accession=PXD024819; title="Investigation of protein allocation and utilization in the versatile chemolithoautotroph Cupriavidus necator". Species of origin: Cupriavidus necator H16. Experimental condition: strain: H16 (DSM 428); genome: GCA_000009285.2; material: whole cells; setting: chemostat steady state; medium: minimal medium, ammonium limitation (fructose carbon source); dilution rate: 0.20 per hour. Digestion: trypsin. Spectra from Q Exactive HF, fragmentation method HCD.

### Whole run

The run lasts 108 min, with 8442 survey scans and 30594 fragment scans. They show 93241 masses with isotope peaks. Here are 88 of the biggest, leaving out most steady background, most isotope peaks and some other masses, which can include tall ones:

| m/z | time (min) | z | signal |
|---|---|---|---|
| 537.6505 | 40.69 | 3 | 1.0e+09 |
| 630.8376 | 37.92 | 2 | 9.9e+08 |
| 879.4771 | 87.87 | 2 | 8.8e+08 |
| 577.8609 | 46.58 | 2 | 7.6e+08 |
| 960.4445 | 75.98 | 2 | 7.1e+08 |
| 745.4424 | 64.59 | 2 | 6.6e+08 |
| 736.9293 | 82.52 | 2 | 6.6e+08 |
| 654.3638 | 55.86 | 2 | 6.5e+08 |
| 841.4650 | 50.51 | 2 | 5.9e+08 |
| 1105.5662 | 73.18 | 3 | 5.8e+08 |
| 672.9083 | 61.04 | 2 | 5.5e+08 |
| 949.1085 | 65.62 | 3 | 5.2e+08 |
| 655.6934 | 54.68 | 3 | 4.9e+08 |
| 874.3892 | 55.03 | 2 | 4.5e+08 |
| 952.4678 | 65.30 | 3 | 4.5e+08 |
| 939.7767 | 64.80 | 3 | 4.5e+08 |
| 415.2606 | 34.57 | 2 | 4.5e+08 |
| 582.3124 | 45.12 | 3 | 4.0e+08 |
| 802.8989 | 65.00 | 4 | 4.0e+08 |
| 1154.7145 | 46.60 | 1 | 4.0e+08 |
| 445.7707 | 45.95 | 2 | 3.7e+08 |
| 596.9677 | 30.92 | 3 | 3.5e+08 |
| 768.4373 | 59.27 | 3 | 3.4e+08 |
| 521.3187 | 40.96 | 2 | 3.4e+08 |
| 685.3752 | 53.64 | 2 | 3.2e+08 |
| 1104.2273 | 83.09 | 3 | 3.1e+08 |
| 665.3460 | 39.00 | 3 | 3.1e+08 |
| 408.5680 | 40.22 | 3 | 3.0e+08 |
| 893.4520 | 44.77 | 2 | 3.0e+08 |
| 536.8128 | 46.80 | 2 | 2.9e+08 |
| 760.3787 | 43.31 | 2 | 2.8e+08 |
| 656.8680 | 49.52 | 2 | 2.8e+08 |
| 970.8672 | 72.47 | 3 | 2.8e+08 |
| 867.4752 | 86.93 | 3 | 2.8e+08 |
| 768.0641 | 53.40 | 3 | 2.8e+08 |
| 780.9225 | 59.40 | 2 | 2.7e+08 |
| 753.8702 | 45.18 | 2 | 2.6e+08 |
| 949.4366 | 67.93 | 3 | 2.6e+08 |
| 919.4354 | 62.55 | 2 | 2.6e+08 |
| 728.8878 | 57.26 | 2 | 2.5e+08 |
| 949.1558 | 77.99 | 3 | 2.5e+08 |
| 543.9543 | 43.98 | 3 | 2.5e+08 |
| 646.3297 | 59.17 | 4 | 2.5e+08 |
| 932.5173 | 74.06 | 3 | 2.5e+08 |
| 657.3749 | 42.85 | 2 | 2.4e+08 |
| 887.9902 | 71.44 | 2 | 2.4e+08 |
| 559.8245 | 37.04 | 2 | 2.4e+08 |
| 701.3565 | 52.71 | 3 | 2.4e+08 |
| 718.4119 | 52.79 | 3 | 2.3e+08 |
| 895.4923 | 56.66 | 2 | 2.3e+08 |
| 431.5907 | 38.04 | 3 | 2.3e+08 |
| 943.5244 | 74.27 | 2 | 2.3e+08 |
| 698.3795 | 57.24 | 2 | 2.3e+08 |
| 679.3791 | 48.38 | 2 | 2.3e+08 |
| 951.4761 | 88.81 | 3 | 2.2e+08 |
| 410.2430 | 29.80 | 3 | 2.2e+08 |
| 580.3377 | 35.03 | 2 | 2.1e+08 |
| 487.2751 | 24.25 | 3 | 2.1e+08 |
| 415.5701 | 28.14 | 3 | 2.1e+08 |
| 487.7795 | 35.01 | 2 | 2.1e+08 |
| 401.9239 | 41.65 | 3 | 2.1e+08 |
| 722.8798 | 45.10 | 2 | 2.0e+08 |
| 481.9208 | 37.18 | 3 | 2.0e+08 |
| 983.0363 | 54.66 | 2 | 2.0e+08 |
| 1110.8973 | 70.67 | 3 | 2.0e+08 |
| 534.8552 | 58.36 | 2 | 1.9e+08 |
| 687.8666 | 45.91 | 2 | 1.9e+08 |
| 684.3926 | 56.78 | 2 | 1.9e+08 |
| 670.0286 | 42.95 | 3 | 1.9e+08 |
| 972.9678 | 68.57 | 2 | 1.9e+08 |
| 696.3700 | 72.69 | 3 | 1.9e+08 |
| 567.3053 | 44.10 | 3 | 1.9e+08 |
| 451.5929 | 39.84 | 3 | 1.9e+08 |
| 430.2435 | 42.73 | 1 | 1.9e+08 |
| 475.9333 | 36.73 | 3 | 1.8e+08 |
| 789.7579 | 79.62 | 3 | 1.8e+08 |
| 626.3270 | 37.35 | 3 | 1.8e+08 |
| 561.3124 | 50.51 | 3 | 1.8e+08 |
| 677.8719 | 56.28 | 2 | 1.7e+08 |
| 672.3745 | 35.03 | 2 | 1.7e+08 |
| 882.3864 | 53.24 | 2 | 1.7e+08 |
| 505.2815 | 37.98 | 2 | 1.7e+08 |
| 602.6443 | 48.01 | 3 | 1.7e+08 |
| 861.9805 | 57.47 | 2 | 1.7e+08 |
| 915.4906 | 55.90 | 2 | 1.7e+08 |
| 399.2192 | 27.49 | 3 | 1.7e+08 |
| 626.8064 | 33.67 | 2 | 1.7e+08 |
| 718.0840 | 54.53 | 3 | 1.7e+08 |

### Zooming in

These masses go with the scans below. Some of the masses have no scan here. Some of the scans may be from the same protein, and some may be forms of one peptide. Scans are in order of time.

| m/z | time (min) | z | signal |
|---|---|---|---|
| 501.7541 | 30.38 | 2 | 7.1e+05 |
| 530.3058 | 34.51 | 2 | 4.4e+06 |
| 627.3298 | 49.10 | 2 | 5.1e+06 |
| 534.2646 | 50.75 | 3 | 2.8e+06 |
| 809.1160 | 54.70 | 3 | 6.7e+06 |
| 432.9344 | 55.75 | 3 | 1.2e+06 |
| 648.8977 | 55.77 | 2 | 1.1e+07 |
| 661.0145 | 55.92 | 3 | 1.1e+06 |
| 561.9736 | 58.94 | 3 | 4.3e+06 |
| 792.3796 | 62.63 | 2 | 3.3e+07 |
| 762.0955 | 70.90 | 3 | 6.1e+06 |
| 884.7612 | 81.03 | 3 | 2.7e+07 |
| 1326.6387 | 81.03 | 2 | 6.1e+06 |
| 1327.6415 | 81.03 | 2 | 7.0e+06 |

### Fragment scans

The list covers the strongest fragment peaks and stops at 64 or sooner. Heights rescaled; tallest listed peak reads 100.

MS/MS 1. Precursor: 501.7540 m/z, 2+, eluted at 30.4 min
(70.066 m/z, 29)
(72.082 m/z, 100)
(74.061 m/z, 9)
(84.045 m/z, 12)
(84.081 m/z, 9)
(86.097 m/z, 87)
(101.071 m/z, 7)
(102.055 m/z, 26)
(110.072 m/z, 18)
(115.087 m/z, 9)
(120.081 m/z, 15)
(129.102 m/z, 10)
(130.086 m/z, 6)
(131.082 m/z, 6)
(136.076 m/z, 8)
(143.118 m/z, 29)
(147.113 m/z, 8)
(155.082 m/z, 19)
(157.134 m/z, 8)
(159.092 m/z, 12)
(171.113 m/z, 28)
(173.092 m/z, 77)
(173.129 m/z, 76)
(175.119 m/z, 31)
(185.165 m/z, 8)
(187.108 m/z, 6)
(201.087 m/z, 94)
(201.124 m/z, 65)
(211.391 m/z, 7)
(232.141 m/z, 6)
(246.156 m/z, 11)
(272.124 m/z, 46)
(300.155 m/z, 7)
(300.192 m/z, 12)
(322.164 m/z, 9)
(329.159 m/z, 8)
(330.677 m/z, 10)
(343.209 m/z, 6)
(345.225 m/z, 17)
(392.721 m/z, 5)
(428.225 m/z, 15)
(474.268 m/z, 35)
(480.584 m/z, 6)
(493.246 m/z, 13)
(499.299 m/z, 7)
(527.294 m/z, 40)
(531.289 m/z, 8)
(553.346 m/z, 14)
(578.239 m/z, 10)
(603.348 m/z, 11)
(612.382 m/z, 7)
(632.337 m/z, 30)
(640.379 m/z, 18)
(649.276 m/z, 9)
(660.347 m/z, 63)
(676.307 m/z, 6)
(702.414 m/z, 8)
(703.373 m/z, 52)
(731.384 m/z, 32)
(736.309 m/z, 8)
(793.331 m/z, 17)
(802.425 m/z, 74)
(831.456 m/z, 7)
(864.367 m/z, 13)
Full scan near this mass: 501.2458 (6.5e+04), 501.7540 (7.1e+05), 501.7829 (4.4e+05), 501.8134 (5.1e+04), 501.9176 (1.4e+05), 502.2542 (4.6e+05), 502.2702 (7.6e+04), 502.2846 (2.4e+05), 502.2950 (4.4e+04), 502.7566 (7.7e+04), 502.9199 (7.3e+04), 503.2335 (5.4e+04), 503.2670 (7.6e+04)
Fragment matches:
y_1 175.119
y_2 246.156
y_3 345.225
y_4 474.268
y_5 660.347
y_5^2 330.677
y_6 731.384
y_7 802.425
b_2 201.087
b_3 272.124
y_5-NH3^2 322.164
a_2 173.092
int(VA-CO) 143.118
int(VA) 171.113
int(EVA) 300.155
int(AAW) 329.159
imm(V) 72.082
imm(E-H2O) 84.045
imm(E) 102.055
imm(W) 159.092
Best candidate: AEAAWEVAR - 99%
Probable second peptide in the scan: SLVATINER (2+), giving b_2 201.124, b_3 300.192, y_4 531.289, y_5 632.337, y_6 703.373

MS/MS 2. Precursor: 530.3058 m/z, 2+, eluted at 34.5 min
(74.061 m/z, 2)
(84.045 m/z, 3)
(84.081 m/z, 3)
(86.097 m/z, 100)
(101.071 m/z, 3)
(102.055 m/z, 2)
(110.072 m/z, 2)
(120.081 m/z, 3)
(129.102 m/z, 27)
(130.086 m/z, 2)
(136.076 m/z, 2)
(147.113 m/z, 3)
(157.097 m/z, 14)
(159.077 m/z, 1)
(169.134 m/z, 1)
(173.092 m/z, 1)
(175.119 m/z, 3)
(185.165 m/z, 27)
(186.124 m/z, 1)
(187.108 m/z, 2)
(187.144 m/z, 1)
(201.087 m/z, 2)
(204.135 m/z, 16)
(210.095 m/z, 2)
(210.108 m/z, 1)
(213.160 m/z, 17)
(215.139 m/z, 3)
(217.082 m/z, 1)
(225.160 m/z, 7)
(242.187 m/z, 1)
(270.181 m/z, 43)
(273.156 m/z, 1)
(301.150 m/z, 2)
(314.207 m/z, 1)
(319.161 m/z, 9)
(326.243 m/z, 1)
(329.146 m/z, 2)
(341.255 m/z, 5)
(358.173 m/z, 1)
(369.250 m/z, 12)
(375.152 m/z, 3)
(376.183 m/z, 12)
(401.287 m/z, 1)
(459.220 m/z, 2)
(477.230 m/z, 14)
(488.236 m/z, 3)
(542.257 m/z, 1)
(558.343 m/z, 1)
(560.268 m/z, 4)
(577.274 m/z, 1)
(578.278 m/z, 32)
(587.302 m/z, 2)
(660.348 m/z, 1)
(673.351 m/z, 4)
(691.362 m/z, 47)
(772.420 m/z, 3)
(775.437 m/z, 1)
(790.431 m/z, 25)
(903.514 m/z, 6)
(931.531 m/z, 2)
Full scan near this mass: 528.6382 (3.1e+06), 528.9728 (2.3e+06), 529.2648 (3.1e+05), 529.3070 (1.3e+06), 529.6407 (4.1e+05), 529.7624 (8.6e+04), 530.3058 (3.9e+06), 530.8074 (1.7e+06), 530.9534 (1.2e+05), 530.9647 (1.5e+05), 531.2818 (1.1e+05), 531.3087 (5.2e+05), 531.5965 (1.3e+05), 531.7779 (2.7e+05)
Fragment matches:
y_1 147.113
y_2 204.135
y_3 319.161
y_4 376.183
y_5 477.230
y_6 578.278
y_7 691.362
y_8 790.431
y_9 903.514
b_2 157.097
b_3 270.181
b_4 369.250
y_1-NH3 130.086
y_2-H2O 186.124
y_2-NH3 187.108
y_3-H2O 301.150
y_4-H2O 358.173
y_5-H2O 459.220
y_6-H2O 560.268
y_7-H2O 673.351
y_8-H2O 772.420
a_2 129.102
a_3 242.187
a_4 341.255
int(TG) 159.077
int(VI-CO) 185.165
int(IT-CO) 187.144
int(VI) 213.160
int(IT) 215.139
int(VIT) 314.207
int(IVI) 326.243
int(TTGN(deam)) 375.152
imm(T) 74.061
imm(K-NH3) 84.081
imm(L/I) 86.097
Best candidate: GVIVITTGN(deam)GK - 99%

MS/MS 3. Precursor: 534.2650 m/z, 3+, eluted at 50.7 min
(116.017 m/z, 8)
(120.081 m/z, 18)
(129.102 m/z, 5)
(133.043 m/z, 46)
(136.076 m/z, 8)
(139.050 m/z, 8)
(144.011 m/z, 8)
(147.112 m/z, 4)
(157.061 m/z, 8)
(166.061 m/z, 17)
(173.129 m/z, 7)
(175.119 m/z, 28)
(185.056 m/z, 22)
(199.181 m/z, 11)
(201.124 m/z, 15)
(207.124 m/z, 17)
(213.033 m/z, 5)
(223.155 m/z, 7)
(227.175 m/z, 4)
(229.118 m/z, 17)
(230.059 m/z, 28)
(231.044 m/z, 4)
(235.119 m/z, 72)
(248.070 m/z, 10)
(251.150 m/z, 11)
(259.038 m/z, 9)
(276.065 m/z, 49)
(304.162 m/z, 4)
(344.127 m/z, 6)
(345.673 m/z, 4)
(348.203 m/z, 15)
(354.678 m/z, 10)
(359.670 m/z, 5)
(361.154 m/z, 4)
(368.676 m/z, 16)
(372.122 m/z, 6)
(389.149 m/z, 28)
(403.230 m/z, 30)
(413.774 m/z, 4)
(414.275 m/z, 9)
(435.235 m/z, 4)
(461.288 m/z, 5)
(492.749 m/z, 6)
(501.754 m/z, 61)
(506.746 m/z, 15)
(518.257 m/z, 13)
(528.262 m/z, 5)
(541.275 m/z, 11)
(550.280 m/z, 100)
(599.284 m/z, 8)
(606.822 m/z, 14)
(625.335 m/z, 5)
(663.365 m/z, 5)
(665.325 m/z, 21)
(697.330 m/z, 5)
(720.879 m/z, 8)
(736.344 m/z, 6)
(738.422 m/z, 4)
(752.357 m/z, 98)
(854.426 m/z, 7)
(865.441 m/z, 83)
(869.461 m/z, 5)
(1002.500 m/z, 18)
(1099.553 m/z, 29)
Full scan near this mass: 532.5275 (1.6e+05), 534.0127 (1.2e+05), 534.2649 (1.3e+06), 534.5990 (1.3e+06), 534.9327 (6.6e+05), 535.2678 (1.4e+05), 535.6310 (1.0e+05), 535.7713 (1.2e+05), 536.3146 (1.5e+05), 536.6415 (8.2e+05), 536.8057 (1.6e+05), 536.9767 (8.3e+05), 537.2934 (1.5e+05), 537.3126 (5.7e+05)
Fragment matches:
y_1 175.119
y_2 304.162
y_3 403.230
y_4 518.257
y_5 665.325
y_6 752.357
y_7 865.441
y_8 1002.500
y_8^2 501.754
y_9 1099.553
y_9^2 550.280
y_10^2 606.822
y_11^2 663.365
y_12^2 720.879
b_2 276.065
b_3 389.149
b_5 599.284
b_6 736.344
b_6^2 368.676
y_8-H2O^2 492.749
y_9-H2O^2 541.275
b_6-H2O^2 359.670
a_1 133.043
a_2 248.070
a_3 361.154
precursor-H2O^3 528.262
int(LS-CO) 173.129
int(LL-CO) 199.181
int(LS) 201.124
int(PH-CO) 207.124
int(HL-CO) 223.155
int(LL) 227.175
int(DL) 229.118
int(PH) 235.119
int(HL) 251.150
int(LPH) 348.203
int(PHLS) 435.235
int(LLPH) 461.288
int(PHLSFD) 697.330
imm(F) 120.081
Best candidate: C(cam)DLLPHLSFDVER - 99%

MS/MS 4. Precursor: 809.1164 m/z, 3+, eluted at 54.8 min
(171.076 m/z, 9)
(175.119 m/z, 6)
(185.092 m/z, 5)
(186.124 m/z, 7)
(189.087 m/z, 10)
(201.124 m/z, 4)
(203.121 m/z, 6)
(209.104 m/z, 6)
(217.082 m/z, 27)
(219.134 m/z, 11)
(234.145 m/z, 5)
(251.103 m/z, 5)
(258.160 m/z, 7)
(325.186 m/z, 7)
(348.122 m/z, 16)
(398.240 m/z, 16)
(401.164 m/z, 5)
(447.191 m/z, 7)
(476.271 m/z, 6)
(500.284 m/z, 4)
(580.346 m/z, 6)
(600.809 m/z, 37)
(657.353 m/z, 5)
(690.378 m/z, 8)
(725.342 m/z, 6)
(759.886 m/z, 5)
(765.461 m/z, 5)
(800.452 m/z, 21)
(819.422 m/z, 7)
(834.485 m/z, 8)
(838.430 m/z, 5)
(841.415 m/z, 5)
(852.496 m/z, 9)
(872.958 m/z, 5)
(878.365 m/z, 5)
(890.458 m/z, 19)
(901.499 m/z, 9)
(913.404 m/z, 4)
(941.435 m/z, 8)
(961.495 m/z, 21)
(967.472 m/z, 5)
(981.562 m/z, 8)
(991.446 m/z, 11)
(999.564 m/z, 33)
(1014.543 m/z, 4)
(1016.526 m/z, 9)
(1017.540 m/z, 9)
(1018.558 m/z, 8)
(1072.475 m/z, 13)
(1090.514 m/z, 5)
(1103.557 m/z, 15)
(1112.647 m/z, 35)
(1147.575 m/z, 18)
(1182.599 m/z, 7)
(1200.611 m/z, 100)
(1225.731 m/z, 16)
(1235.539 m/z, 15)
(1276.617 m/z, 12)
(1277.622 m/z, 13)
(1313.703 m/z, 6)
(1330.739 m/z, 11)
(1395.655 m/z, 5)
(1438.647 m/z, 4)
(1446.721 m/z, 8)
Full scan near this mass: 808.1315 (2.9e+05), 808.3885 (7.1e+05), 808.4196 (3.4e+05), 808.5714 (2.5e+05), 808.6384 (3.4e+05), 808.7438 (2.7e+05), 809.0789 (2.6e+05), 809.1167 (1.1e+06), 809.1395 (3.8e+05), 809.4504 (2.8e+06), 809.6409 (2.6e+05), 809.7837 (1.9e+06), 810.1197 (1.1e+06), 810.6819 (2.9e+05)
Fragment matches:
y_2 234.145
y_4 476.271
y_7 800.452
y_8 901.499
y_9 1016.526
y_10 1103.557
y_11 1200.611
y_11^2 600.809
y_12 1313.703
y_12^2 657.353
b_2 186.124
b_8 765.461
b_9 852.496
b_10 999.564
b_10^2 500.284
b_11 1112.647
b_12 1225.731
y_11-H2O 1182.599
b_9-H2O 834.485
int(PS) 185.092
int(DT-CO) 189.087
int(DT) 217.082
int(PQV) 325.186
int(PSDT) 401.164
int(PQVALA) 580.346
Best candidate: GKPQVALASFIIPSDTPNIIESK - 99%

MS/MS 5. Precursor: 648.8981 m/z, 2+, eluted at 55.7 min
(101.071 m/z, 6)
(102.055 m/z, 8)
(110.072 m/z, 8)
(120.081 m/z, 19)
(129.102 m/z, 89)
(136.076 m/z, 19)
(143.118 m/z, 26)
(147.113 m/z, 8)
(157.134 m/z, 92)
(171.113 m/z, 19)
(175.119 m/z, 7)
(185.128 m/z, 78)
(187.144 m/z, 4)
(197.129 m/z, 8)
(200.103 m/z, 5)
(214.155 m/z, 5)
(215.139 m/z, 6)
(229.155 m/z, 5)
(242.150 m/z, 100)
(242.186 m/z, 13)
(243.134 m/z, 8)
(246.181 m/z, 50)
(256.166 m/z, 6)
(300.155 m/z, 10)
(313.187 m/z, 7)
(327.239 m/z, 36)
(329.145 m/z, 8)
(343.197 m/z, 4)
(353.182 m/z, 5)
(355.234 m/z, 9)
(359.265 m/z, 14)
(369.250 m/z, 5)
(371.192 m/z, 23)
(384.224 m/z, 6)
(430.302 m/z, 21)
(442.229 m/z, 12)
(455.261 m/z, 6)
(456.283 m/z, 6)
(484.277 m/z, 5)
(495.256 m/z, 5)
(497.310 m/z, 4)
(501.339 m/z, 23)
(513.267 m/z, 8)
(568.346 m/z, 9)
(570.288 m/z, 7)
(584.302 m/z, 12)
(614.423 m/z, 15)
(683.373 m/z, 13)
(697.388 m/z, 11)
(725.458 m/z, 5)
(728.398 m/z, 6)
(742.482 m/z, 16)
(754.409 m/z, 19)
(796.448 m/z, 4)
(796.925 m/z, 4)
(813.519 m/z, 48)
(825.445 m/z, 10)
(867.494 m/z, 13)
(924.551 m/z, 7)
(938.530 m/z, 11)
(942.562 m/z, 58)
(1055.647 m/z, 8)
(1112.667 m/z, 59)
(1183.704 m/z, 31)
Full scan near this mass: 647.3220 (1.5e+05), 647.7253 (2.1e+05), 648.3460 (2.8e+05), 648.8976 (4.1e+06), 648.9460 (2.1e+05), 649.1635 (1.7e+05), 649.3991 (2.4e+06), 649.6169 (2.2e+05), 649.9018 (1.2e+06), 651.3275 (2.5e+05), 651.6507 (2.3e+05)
Fragment matches:
y_2 246.181
y_3 359.265
y_4 430.302
y_5 501.339
y_6 614.423
y_7 742.482
y_8 813.519
y_9 942.562
y_10 1055.647
y_11 1112.667
y_12 1183.704
b_2 185.128
b_3 242.150
b_4 355.234
b_5 484.277
b_7 683.373
b_9 867.494
b_10 938.530
y_2-NH3 229.155
y_7-NH3 725.458
y_9-H2O 924.551
a_2 157.134
a_3 214.155
a_4 327.239
a_5 456.283
int(GL-CO) 143.118
int(GL) 171.113
int(AQ) 200.103
int(LE-CO) 215.139
int(LK) 242.186
int(LE) 243.134
int(LAA) 256.166
int(GLE) 300.155
int(AQL) 313.187
int(EAQ) 329.145
int(LAAL) 369.250
int(AGLE) 371.192
int(AQLA) 384.224
int(LEAQ) 442.229
imm(Q) 101.071
imm(E) 102.055
Best candidate: IAGLEAQLAALKV - 99%

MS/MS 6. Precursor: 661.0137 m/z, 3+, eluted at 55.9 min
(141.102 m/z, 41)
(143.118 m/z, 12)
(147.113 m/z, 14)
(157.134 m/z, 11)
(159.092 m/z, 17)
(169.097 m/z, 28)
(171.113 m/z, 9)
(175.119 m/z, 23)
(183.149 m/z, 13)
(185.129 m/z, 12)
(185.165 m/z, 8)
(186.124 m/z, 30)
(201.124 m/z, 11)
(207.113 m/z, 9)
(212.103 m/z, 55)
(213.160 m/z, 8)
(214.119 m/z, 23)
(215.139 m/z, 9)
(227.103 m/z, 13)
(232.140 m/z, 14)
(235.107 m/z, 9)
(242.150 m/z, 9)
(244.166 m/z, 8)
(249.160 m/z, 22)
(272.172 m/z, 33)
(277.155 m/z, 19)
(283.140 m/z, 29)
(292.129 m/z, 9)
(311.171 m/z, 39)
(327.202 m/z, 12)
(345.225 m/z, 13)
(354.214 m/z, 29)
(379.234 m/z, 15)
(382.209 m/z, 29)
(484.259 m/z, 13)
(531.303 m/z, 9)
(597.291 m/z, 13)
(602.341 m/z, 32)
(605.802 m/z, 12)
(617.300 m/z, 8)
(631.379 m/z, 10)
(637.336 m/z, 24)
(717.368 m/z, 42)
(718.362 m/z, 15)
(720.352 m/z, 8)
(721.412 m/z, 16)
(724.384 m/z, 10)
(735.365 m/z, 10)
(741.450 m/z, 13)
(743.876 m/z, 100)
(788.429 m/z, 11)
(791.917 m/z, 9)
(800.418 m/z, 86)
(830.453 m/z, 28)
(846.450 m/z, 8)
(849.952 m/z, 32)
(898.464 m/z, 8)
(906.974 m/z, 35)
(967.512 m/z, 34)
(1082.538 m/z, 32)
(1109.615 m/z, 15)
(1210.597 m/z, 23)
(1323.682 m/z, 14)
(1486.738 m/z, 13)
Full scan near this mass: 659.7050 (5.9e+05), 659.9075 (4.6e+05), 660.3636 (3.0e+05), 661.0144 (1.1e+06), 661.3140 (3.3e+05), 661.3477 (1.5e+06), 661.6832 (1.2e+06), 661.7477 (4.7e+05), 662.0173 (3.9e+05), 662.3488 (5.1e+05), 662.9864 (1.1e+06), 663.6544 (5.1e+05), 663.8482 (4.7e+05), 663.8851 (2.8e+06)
Fragment matches:
y_1 175.119
y_2 232.140
y_3 345.225
y_4 531.303
y_5 602.341
y_6 717.368
y_7 830.453
y_8 967.512
y_8^2 484.259
y_9 1082.538
y_10 1210.597
y_10^2 605.802
y_11 1323.682
y_12 1486.738
y_12^2 743.876
y_13^2 800.418
y_14^2 849.952
y_15^2 906.974
y_16^3 637.336
b_2 169.097
b_3 283.140
b_4 382.209
y_10-NH3^2 597.291
y_12-NH3^2 735.365
y_15-NH3^2 898.464
a_2 141.102
a_4 354.214
int(LG-CO) 143.118
int(LG) 171.113
int(VI-CO) 185.165
int(NV-CO) 186.124
int(PN) 212.103
int(VI) 213.160
int(NV) 214.119
int(LQ) 242.150
int(IY-CO) 249.160
int(IY) 277.155
int(PNV) 311.171
int(NVI) 327.202
imm(W) 159.092
Best candidate: APNVIYLQDHLDAWLGR - 99%

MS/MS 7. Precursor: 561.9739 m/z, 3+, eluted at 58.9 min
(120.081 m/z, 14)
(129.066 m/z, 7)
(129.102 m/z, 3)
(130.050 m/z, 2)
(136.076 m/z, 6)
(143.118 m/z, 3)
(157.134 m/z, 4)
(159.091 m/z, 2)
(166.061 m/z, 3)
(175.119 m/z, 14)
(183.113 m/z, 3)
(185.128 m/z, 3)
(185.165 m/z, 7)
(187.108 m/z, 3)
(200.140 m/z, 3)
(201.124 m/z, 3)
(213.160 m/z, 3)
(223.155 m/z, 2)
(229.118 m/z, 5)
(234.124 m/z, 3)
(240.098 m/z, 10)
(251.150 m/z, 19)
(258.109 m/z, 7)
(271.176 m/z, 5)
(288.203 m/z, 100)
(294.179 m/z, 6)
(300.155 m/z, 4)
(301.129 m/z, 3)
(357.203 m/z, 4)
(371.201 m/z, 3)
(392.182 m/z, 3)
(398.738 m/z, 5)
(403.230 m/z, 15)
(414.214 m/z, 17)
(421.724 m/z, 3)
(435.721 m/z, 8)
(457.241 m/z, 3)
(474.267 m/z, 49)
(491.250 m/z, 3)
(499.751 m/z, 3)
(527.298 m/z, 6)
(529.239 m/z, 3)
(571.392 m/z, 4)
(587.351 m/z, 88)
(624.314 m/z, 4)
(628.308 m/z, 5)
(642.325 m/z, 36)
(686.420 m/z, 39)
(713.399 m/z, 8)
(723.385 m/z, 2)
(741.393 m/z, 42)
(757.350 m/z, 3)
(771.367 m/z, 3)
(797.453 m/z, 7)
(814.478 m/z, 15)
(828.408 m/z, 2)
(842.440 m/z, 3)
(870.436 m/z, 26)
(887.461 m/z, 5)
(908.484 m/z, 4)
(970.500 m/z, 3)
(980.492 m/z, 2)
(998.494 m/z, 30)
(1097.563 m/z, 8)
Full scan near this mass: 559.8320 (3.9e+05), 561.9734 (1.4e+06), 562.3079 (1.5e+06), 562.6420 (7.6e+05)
Fragment matches:
y_1 175.119
y_2 288.203
y_3 403.230
y_4 474.267
y_5 587.351
y_5^2 294.179
y_6 686.420
y_7 814.478
b_2 251.150
b_3 414.214
b_4 527.298
b_5 642.325
b_6 741.393
b_6^2 371.201
b_7 870.436
b_7^2 435.721
b_8 998.494
b_8^2 499.751
b_9 1097.563
y_2-NH3 271.176
y_4-NH3 457.241
y_7-NH3 797.453
y_7-H2O^2 398.738
b_5-H2O 624.314
b_6-H2O 723.385
b_8-H2O 980.492
a_2 223.155
a_6 713.399
a_7 842.440
a_8 970.500
int(IA-CO) 157.134
int(IA) 185.128
int(VI-CO) 185.165
int(LD-CO) 201.124
int(VI) 213.160
int(LD) 229.118
int(EQ-H2O) 240.098
int(EQ) 258.109
int(IAD) 300.155
int(HY) 301.129
int(YLD) 392.182
int(YLDV) 491.250
int(HYLD) 529.239
imm(Y) 136.076
Best candidate: LHYLDVEQVIADLR - 99%

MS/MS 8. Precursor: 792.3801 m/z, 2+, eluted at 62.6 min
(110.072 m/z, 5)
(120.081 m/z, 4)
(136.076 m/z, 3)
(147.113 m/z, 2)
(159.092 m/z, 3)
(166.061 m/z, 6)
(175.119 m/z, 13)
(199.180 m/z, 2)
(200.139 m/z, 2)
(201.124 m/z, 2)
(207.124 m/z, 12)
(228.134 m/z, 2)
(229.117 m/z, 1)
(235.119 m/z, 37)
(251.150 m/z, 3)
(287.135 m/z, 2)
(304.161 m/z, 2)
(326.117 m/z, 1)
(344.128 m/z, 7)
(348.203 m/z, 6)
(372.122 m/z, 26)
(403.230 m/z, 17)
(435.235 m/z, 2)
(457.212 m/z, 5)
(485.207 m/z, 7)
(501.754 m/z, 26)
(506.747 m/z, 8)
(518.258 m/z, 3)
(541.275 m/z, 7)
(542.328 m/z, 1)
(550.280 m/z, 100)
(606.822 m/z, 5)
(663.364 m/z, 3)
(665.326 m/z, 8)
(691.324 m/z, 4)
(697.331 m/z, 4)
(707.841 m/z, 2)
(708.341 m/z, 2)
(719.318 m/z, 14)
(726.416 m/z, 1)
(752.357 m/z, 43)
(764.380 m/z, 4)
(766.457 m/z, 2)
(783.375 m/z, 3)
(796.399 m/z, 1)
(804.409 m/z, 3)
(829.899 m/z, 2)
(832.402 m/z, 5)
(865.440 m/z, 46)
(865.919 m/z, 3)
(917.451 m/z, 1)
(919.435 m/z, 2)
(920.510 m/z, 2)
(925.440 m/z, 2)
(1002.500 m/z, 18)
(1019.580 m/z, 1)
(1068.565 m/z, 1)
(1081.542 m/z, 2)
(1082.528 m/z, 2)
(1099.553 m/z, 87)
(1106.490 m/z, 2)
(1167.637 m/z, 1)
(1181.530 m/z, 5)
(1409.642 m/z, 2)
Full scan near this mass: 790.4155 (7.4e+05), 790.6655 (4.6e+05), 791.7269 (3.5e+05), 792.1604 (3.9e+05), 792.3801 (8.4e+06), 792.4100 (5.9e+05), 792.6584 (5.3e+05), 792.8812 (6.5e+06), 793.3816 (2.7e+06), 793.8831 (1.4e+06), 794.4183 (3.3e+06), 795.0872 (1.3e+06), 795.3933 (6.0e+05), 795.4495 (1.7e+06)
Against scan 3, the neutral mass is about 17.03 Da lighter. The peaks in common include that scan's y_6, y_7, y_8, y_8^2, y_9, y_9^2, y_10^2 and y_11^2. Shifted by that mass: scan 3's b_3 to 372.122, b_6 to 719.318.
Fragment matches:
y_1 175.119
y_2 304.161
y_3 403.230
y_4 518.258
y_5 665.326
y_6 752.357
y_7 865.440
y_8 1002.500
y_8^2 501.754
y_9 1099.553
y_9^2 550.280
y_10^2 606.822
y_11^2 663.364
b_3 372.122
b_4 485.207
b_6 719.318
b_7 832.402
b_8 919.435
b_10 1181.530
b_12 1409.642
y_2-NH3 287.135
y_9-H2O 1081.542
y_9-NH3 1082.528
y_9-H2O^2 541.275
a_3 344.128
a_4 457.212
a_6 691.324
a_7 804.409
precursor-H2O^2 783.375
int(LS) 201.124
int(PH-CO) 207.124
int(DL) 229.117
int(PH) 235.119
int(HL) 251.150
int(LPH) 348.203
int(PHLS) 435.235
int(PHLSFD) 697.331
imm(H) 110.072
imm(F) 120.081
Best candidate: C(pyrocam)DLLPHLSFDVER - 75%; none of these - 25%

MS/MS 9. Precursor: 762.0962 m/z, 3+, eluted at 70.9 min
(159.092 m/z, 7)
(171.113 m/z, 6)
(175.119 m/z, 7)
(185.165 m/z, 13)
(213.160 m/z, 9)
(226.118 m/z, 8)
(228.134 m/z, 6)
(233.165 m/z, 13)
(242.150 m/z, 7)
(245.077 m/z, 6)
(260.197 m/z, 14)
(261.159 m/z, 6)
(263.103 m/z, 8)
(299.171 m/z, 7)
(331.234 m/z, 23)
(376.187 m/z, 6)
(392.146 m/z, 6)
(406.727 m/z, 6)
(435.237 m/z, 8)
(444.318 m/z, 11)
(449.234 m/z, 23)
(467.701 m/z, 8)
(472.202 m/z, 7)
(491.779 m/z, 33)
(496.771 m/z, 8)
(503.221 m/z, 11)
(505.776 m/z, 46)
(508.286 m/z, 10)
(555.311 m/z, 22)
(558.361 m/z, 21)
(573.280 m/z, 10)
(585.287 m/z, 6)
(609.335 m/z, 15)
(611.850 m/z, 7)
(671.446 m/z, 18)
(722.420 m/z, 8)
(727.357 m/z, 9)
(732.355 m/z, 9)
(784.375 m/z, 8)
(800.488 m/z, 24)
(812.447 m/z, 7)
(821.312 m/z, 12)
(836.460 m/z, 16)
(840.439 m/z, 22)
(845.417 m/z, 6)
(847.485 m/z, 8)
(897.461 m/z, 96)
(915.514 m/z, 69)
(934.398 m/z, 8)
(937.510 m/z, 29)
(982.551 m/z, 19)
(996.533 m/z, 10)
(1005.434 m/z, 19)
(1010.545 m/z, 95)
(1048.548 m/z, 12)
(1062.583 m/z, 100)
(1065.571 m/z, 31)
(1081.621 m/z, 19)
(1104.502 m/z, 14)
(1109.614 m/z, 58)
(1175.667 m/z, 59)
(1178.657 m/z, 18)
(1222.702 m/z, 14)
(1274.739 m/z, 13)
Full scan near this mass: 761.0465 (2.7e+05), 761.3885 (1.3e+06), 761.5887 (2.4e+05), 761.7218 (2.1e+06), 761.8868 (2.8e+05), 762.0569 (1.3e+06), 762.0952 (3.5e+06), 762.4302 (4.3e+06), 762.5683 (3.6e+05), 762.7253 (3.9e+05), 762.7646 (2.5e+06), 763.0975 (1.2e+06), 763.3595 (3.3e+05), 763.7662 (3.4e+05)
Fragment matches:
y_2 260.197
y_3 331.234
y_4 444.318
y_5 558.361
y_6 671.446
y_7 800.488
y_8 915.514
y_9 1062.583
y_10 1175.667
y_11 1274.739
b_5 573.280
b_7 727.357
b_8 840.439
b_9 897.461
b_9^2 449.234
b_10 1010.545
b_10^2 505.776
b_11 1109.614
b_11^2 555.311
b_12 1222.702
b_12^2 611.850
b_10-H2O^2 496.771
a_8 812.447
a_10 982.551
a_11 1081.621
int(GI) 171.113
int(LV-CO) 185.165
int(LV) 213.160
int(LN) 228.134
int(LF-CO) 233.165
int(DE) 245.077
int(LF) 261.159
int(FD) 263.103
int(NIA) 299.171
int(LFD) 376.187
int(FDE) 392.146
int(DELN) 472.202
Best candidate: GMLRDPGIGLVLFDELNIALK - 99%
Probable second peptide in the scan: M(ox)KDEDWLAVIQTNLTSVFR (3+), giving y_1 175.119, y_4 508.286, y_5 609.335, y_6 722.420, b_6 821.312, y_7 836.460, b_7 934.398, y_8 937.510, b_8 1005.434, y_9 1065.571, b_9 1104.502, y_10 1178.657

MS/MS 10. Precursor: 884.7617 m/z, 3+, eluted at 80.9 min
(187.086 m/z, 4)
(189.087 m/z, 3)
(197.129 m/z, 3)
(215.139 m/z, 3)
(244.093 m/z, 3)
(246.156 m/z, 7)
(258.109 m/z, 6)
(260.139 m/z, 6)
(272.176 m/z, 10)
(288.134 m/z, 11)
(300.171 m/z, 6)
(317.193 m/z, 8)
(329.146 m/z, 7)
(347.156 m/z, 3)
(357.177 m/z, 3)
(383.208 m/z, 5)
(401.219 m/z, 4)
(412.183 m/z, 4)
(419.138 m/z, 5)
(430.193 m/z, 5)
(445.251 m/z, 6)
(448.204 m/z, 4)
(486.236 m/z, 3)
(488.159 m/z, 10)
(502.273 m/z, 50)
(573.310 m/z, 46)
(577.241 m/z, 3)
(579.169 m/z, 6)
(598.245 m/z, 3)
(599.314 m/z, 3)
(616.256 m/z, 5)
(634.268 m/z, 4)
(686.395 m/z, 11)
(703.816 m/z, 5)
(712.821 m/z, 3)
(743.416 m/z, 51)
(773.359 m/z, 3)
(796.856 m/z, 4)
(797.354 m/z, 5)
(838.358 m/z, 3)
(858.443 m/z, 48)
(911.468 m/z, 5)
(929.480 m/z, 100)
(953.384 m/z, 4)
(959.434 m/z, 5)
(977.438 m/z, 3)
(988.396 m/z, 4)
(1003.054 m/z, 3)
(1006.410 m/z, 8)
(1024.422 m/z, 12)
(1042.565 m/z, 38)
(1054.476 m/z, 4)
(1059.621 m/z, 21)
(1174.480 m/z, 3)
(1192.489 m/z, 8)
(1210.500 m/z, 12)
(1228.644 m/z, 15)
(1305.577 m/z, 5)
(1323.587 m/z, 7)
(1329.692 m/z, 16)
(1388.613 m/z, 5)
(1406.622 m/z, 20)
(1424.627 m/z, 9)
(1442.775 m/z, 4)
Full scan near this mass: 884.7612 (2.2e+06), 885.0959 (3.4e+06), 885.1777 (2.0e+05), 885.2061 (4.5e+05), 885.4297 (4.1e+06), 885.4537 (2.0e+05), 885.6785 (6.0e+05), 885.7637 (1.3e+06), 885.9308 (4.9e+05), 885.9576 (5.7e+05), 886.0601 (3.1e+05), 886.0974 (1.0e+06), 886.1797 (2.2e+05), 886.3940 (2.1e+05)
Fragment matches:
y_2 246.156
y_3 317.193
y_4 445.251
y_5 502.273
y_6 573.310
y_7 686.395
y_8 743.416
y_9 858.443
y_10 929.480
y_11 1042.565
y_12 1228.644
y_13 1329.692
y_14 1442.775
b_2 189.087
b_4 347.156
b_5 448.204
b_7 634.268
b_9 838.358
b_10 953.384
b_11 1024.422
b_12 1210.500
b_13 1323.587
b_14 1424.627
y_10-H2O 911.468
b_3-H2O 258.109
b_4-H2O 329.146
b_5-H2O 430.193
b_7-H2O 616.256
b_11-H2O 1006.410
b_12-H2O 1192.489
b_13-H2O 1305.577
b_14-H2O 1406.622
int(LT-H2O) 197.129
int(LT) 215.139
int(GEG) 244.093
int(TW-CO) 260.139
int(WL-CO) 272.176
int(TW) 288.134
int(WL) 300.171
int(IADG) 357.177
int(WLT-H2O) 383.208
int(WLT) 401.219
int(DAWL) 486.236
Best candidate: TSSATGEGFDAWLTWIADGLAGQAAR - 99%

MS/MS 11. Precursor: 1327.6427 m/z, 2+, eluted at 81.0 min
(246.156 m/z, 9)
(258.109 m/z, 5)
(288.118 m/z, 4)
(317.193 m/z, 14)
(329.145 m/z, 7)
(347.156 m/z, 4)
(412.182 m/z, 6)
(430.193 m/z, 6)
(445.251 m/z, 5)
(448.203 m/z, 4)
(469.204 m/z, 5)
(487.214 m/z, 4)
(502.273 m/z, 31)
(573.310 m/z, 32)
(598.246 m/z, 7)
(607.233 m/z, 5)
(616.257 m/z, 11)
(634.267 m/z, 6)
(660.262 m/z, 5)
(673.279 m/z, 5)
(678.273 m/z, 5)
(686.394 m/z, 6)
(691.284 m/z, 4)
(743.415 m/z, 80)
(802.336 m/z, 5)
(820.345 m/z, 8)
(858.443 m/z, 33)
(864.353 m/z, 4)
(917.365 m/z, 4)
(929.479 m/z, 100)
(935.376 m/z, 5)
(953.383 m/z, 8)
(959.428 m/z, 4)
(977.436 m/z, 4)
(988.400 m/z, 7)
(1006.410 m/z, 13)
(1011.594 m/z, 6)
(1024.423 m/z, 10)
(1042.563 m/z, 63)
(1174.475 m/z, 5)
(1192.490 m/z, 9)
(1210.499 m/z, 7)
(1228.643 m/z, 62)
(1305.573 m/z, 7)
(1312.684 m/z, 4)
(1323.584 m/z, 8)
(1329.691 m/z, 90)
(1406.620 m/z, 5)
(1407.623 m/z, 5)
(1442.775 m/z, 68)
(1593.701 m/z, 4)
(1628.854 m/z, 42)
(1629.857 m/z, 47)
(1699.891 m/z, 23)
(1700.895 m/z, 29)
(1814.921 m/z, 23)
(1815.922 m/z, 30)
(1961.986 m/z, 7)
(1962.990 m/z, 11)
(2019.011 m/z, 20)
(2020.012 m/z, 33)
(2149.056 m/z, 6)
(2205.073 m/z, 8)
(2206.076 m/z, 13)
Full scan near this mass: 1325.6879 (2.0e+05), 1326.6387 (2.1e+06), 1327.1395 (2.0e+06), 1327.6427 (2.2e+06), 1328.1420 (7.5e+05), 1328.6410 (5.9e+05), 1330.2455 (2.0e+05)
Fragment matches:
y_2 246.156
y_3 317.193
y_4 445.251
y_5 502.273
y_6 573.310
y_7 686.394
y_8 743.415
y_9 858.443
y_10 929.479
y_11 1042.563
y_12 1228.643
y_13 1329.691
y_14 1442.775
y_15 1628.854
y_16 1699.891
y_17 1814.921
y_18 1961.986
y_19 2019.011
y_21 2205.073
b_4 347.156
b_5 448.203
b_7 634.267
b_8 691.284
b_10 953.383
b_11 1024.423
b_12 1210.499
b_13 1323.584
b_3-H2O 258.109
b_4-H2O 329.145
b_5-H2O 430.193
b_6-H2O 487.214
b_7-H2O 616.257
b_8-H2O 673.279
b_9-H2O 820.345
b_10-H2O 935.376
b_11-H2O 1006.410
b_12-H2O 1192.490
b_13-H2O 1305.573
b_14-H2O 1406.620
int(TGE) 288.118
b_14-H2O isotope 1407.623
y_15 isotope 1629.857
y_16 isotope 1700.895
y_17 isotope 1815.922
y_18 isotope 1962.990
y_19 isotope 2020.012
y_21 isotope 2206.076
Best candidate: TSSATGEGFDAWLTWIADGLAGQAAR at M+2 - 99%

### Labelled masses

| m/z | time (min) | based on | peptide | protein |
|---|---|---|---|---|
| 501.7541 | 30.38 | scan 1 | AEAAWEVAR | btuR |
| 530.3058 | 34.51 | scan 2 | GVIVITTGN(deam)GK | btuR |
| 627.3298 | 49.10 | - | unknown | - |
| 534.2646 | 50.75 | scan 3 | C(cam)DLLPHLSFDVER | hypB2 |
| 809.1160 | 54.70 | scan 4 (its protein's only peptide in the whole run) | GKPQVALASFIIPSDTPNIIESK | queF (rests on one peptide) |
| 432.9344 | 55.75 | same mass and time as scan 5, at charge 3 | IAGLEAQLAALKV | hypB2 |
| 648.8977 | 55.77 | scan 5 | IAGLEAQLAALKV | hypB2 |
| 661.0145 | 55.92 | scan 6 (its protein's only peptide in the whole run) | APNVIYLQDHLDAWLGR | phnA (rests on one peptide) |
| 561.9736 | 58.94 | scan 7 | LHYLDVEQVIADLR | btuR |
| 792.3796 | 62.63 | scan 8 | C(pyrocam)DLLPHLSFDVER (uncertain) | hypB2, if the peptide is right |
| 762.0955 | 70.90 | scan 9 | GMLRDPGIGLVLFDELNIALK | btuR |
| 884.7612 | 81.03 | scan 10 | TSSATGEGFDAWLTWIADGLAGQAAR | hypB2 |
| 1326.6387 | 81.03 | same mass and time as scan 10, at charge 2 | TSSATGEGFDAWLTWIADGLAGQAAR | hypB2 |
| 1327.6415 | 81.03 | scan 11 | TSSATGEGFDAWLTWIADGLAGQAAR at M+2 | hypB2 |

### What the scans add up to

- Scans 1, 2, 7 and 9: 4 peptides of Corrinoid adenosyltransferase (btuR, Q0K7H6). These scans cover residues 41-51 and 119-162 of its 210 residues.
- Scans 3, 5, 10 and 11: 3 peptides of Hydrogenase maturation factor HypB (hypB2, Q7WXM8). These scans cover residues 242-254, 271-296 and 308-320 of its 320 residues. Scan 8 may belong here too.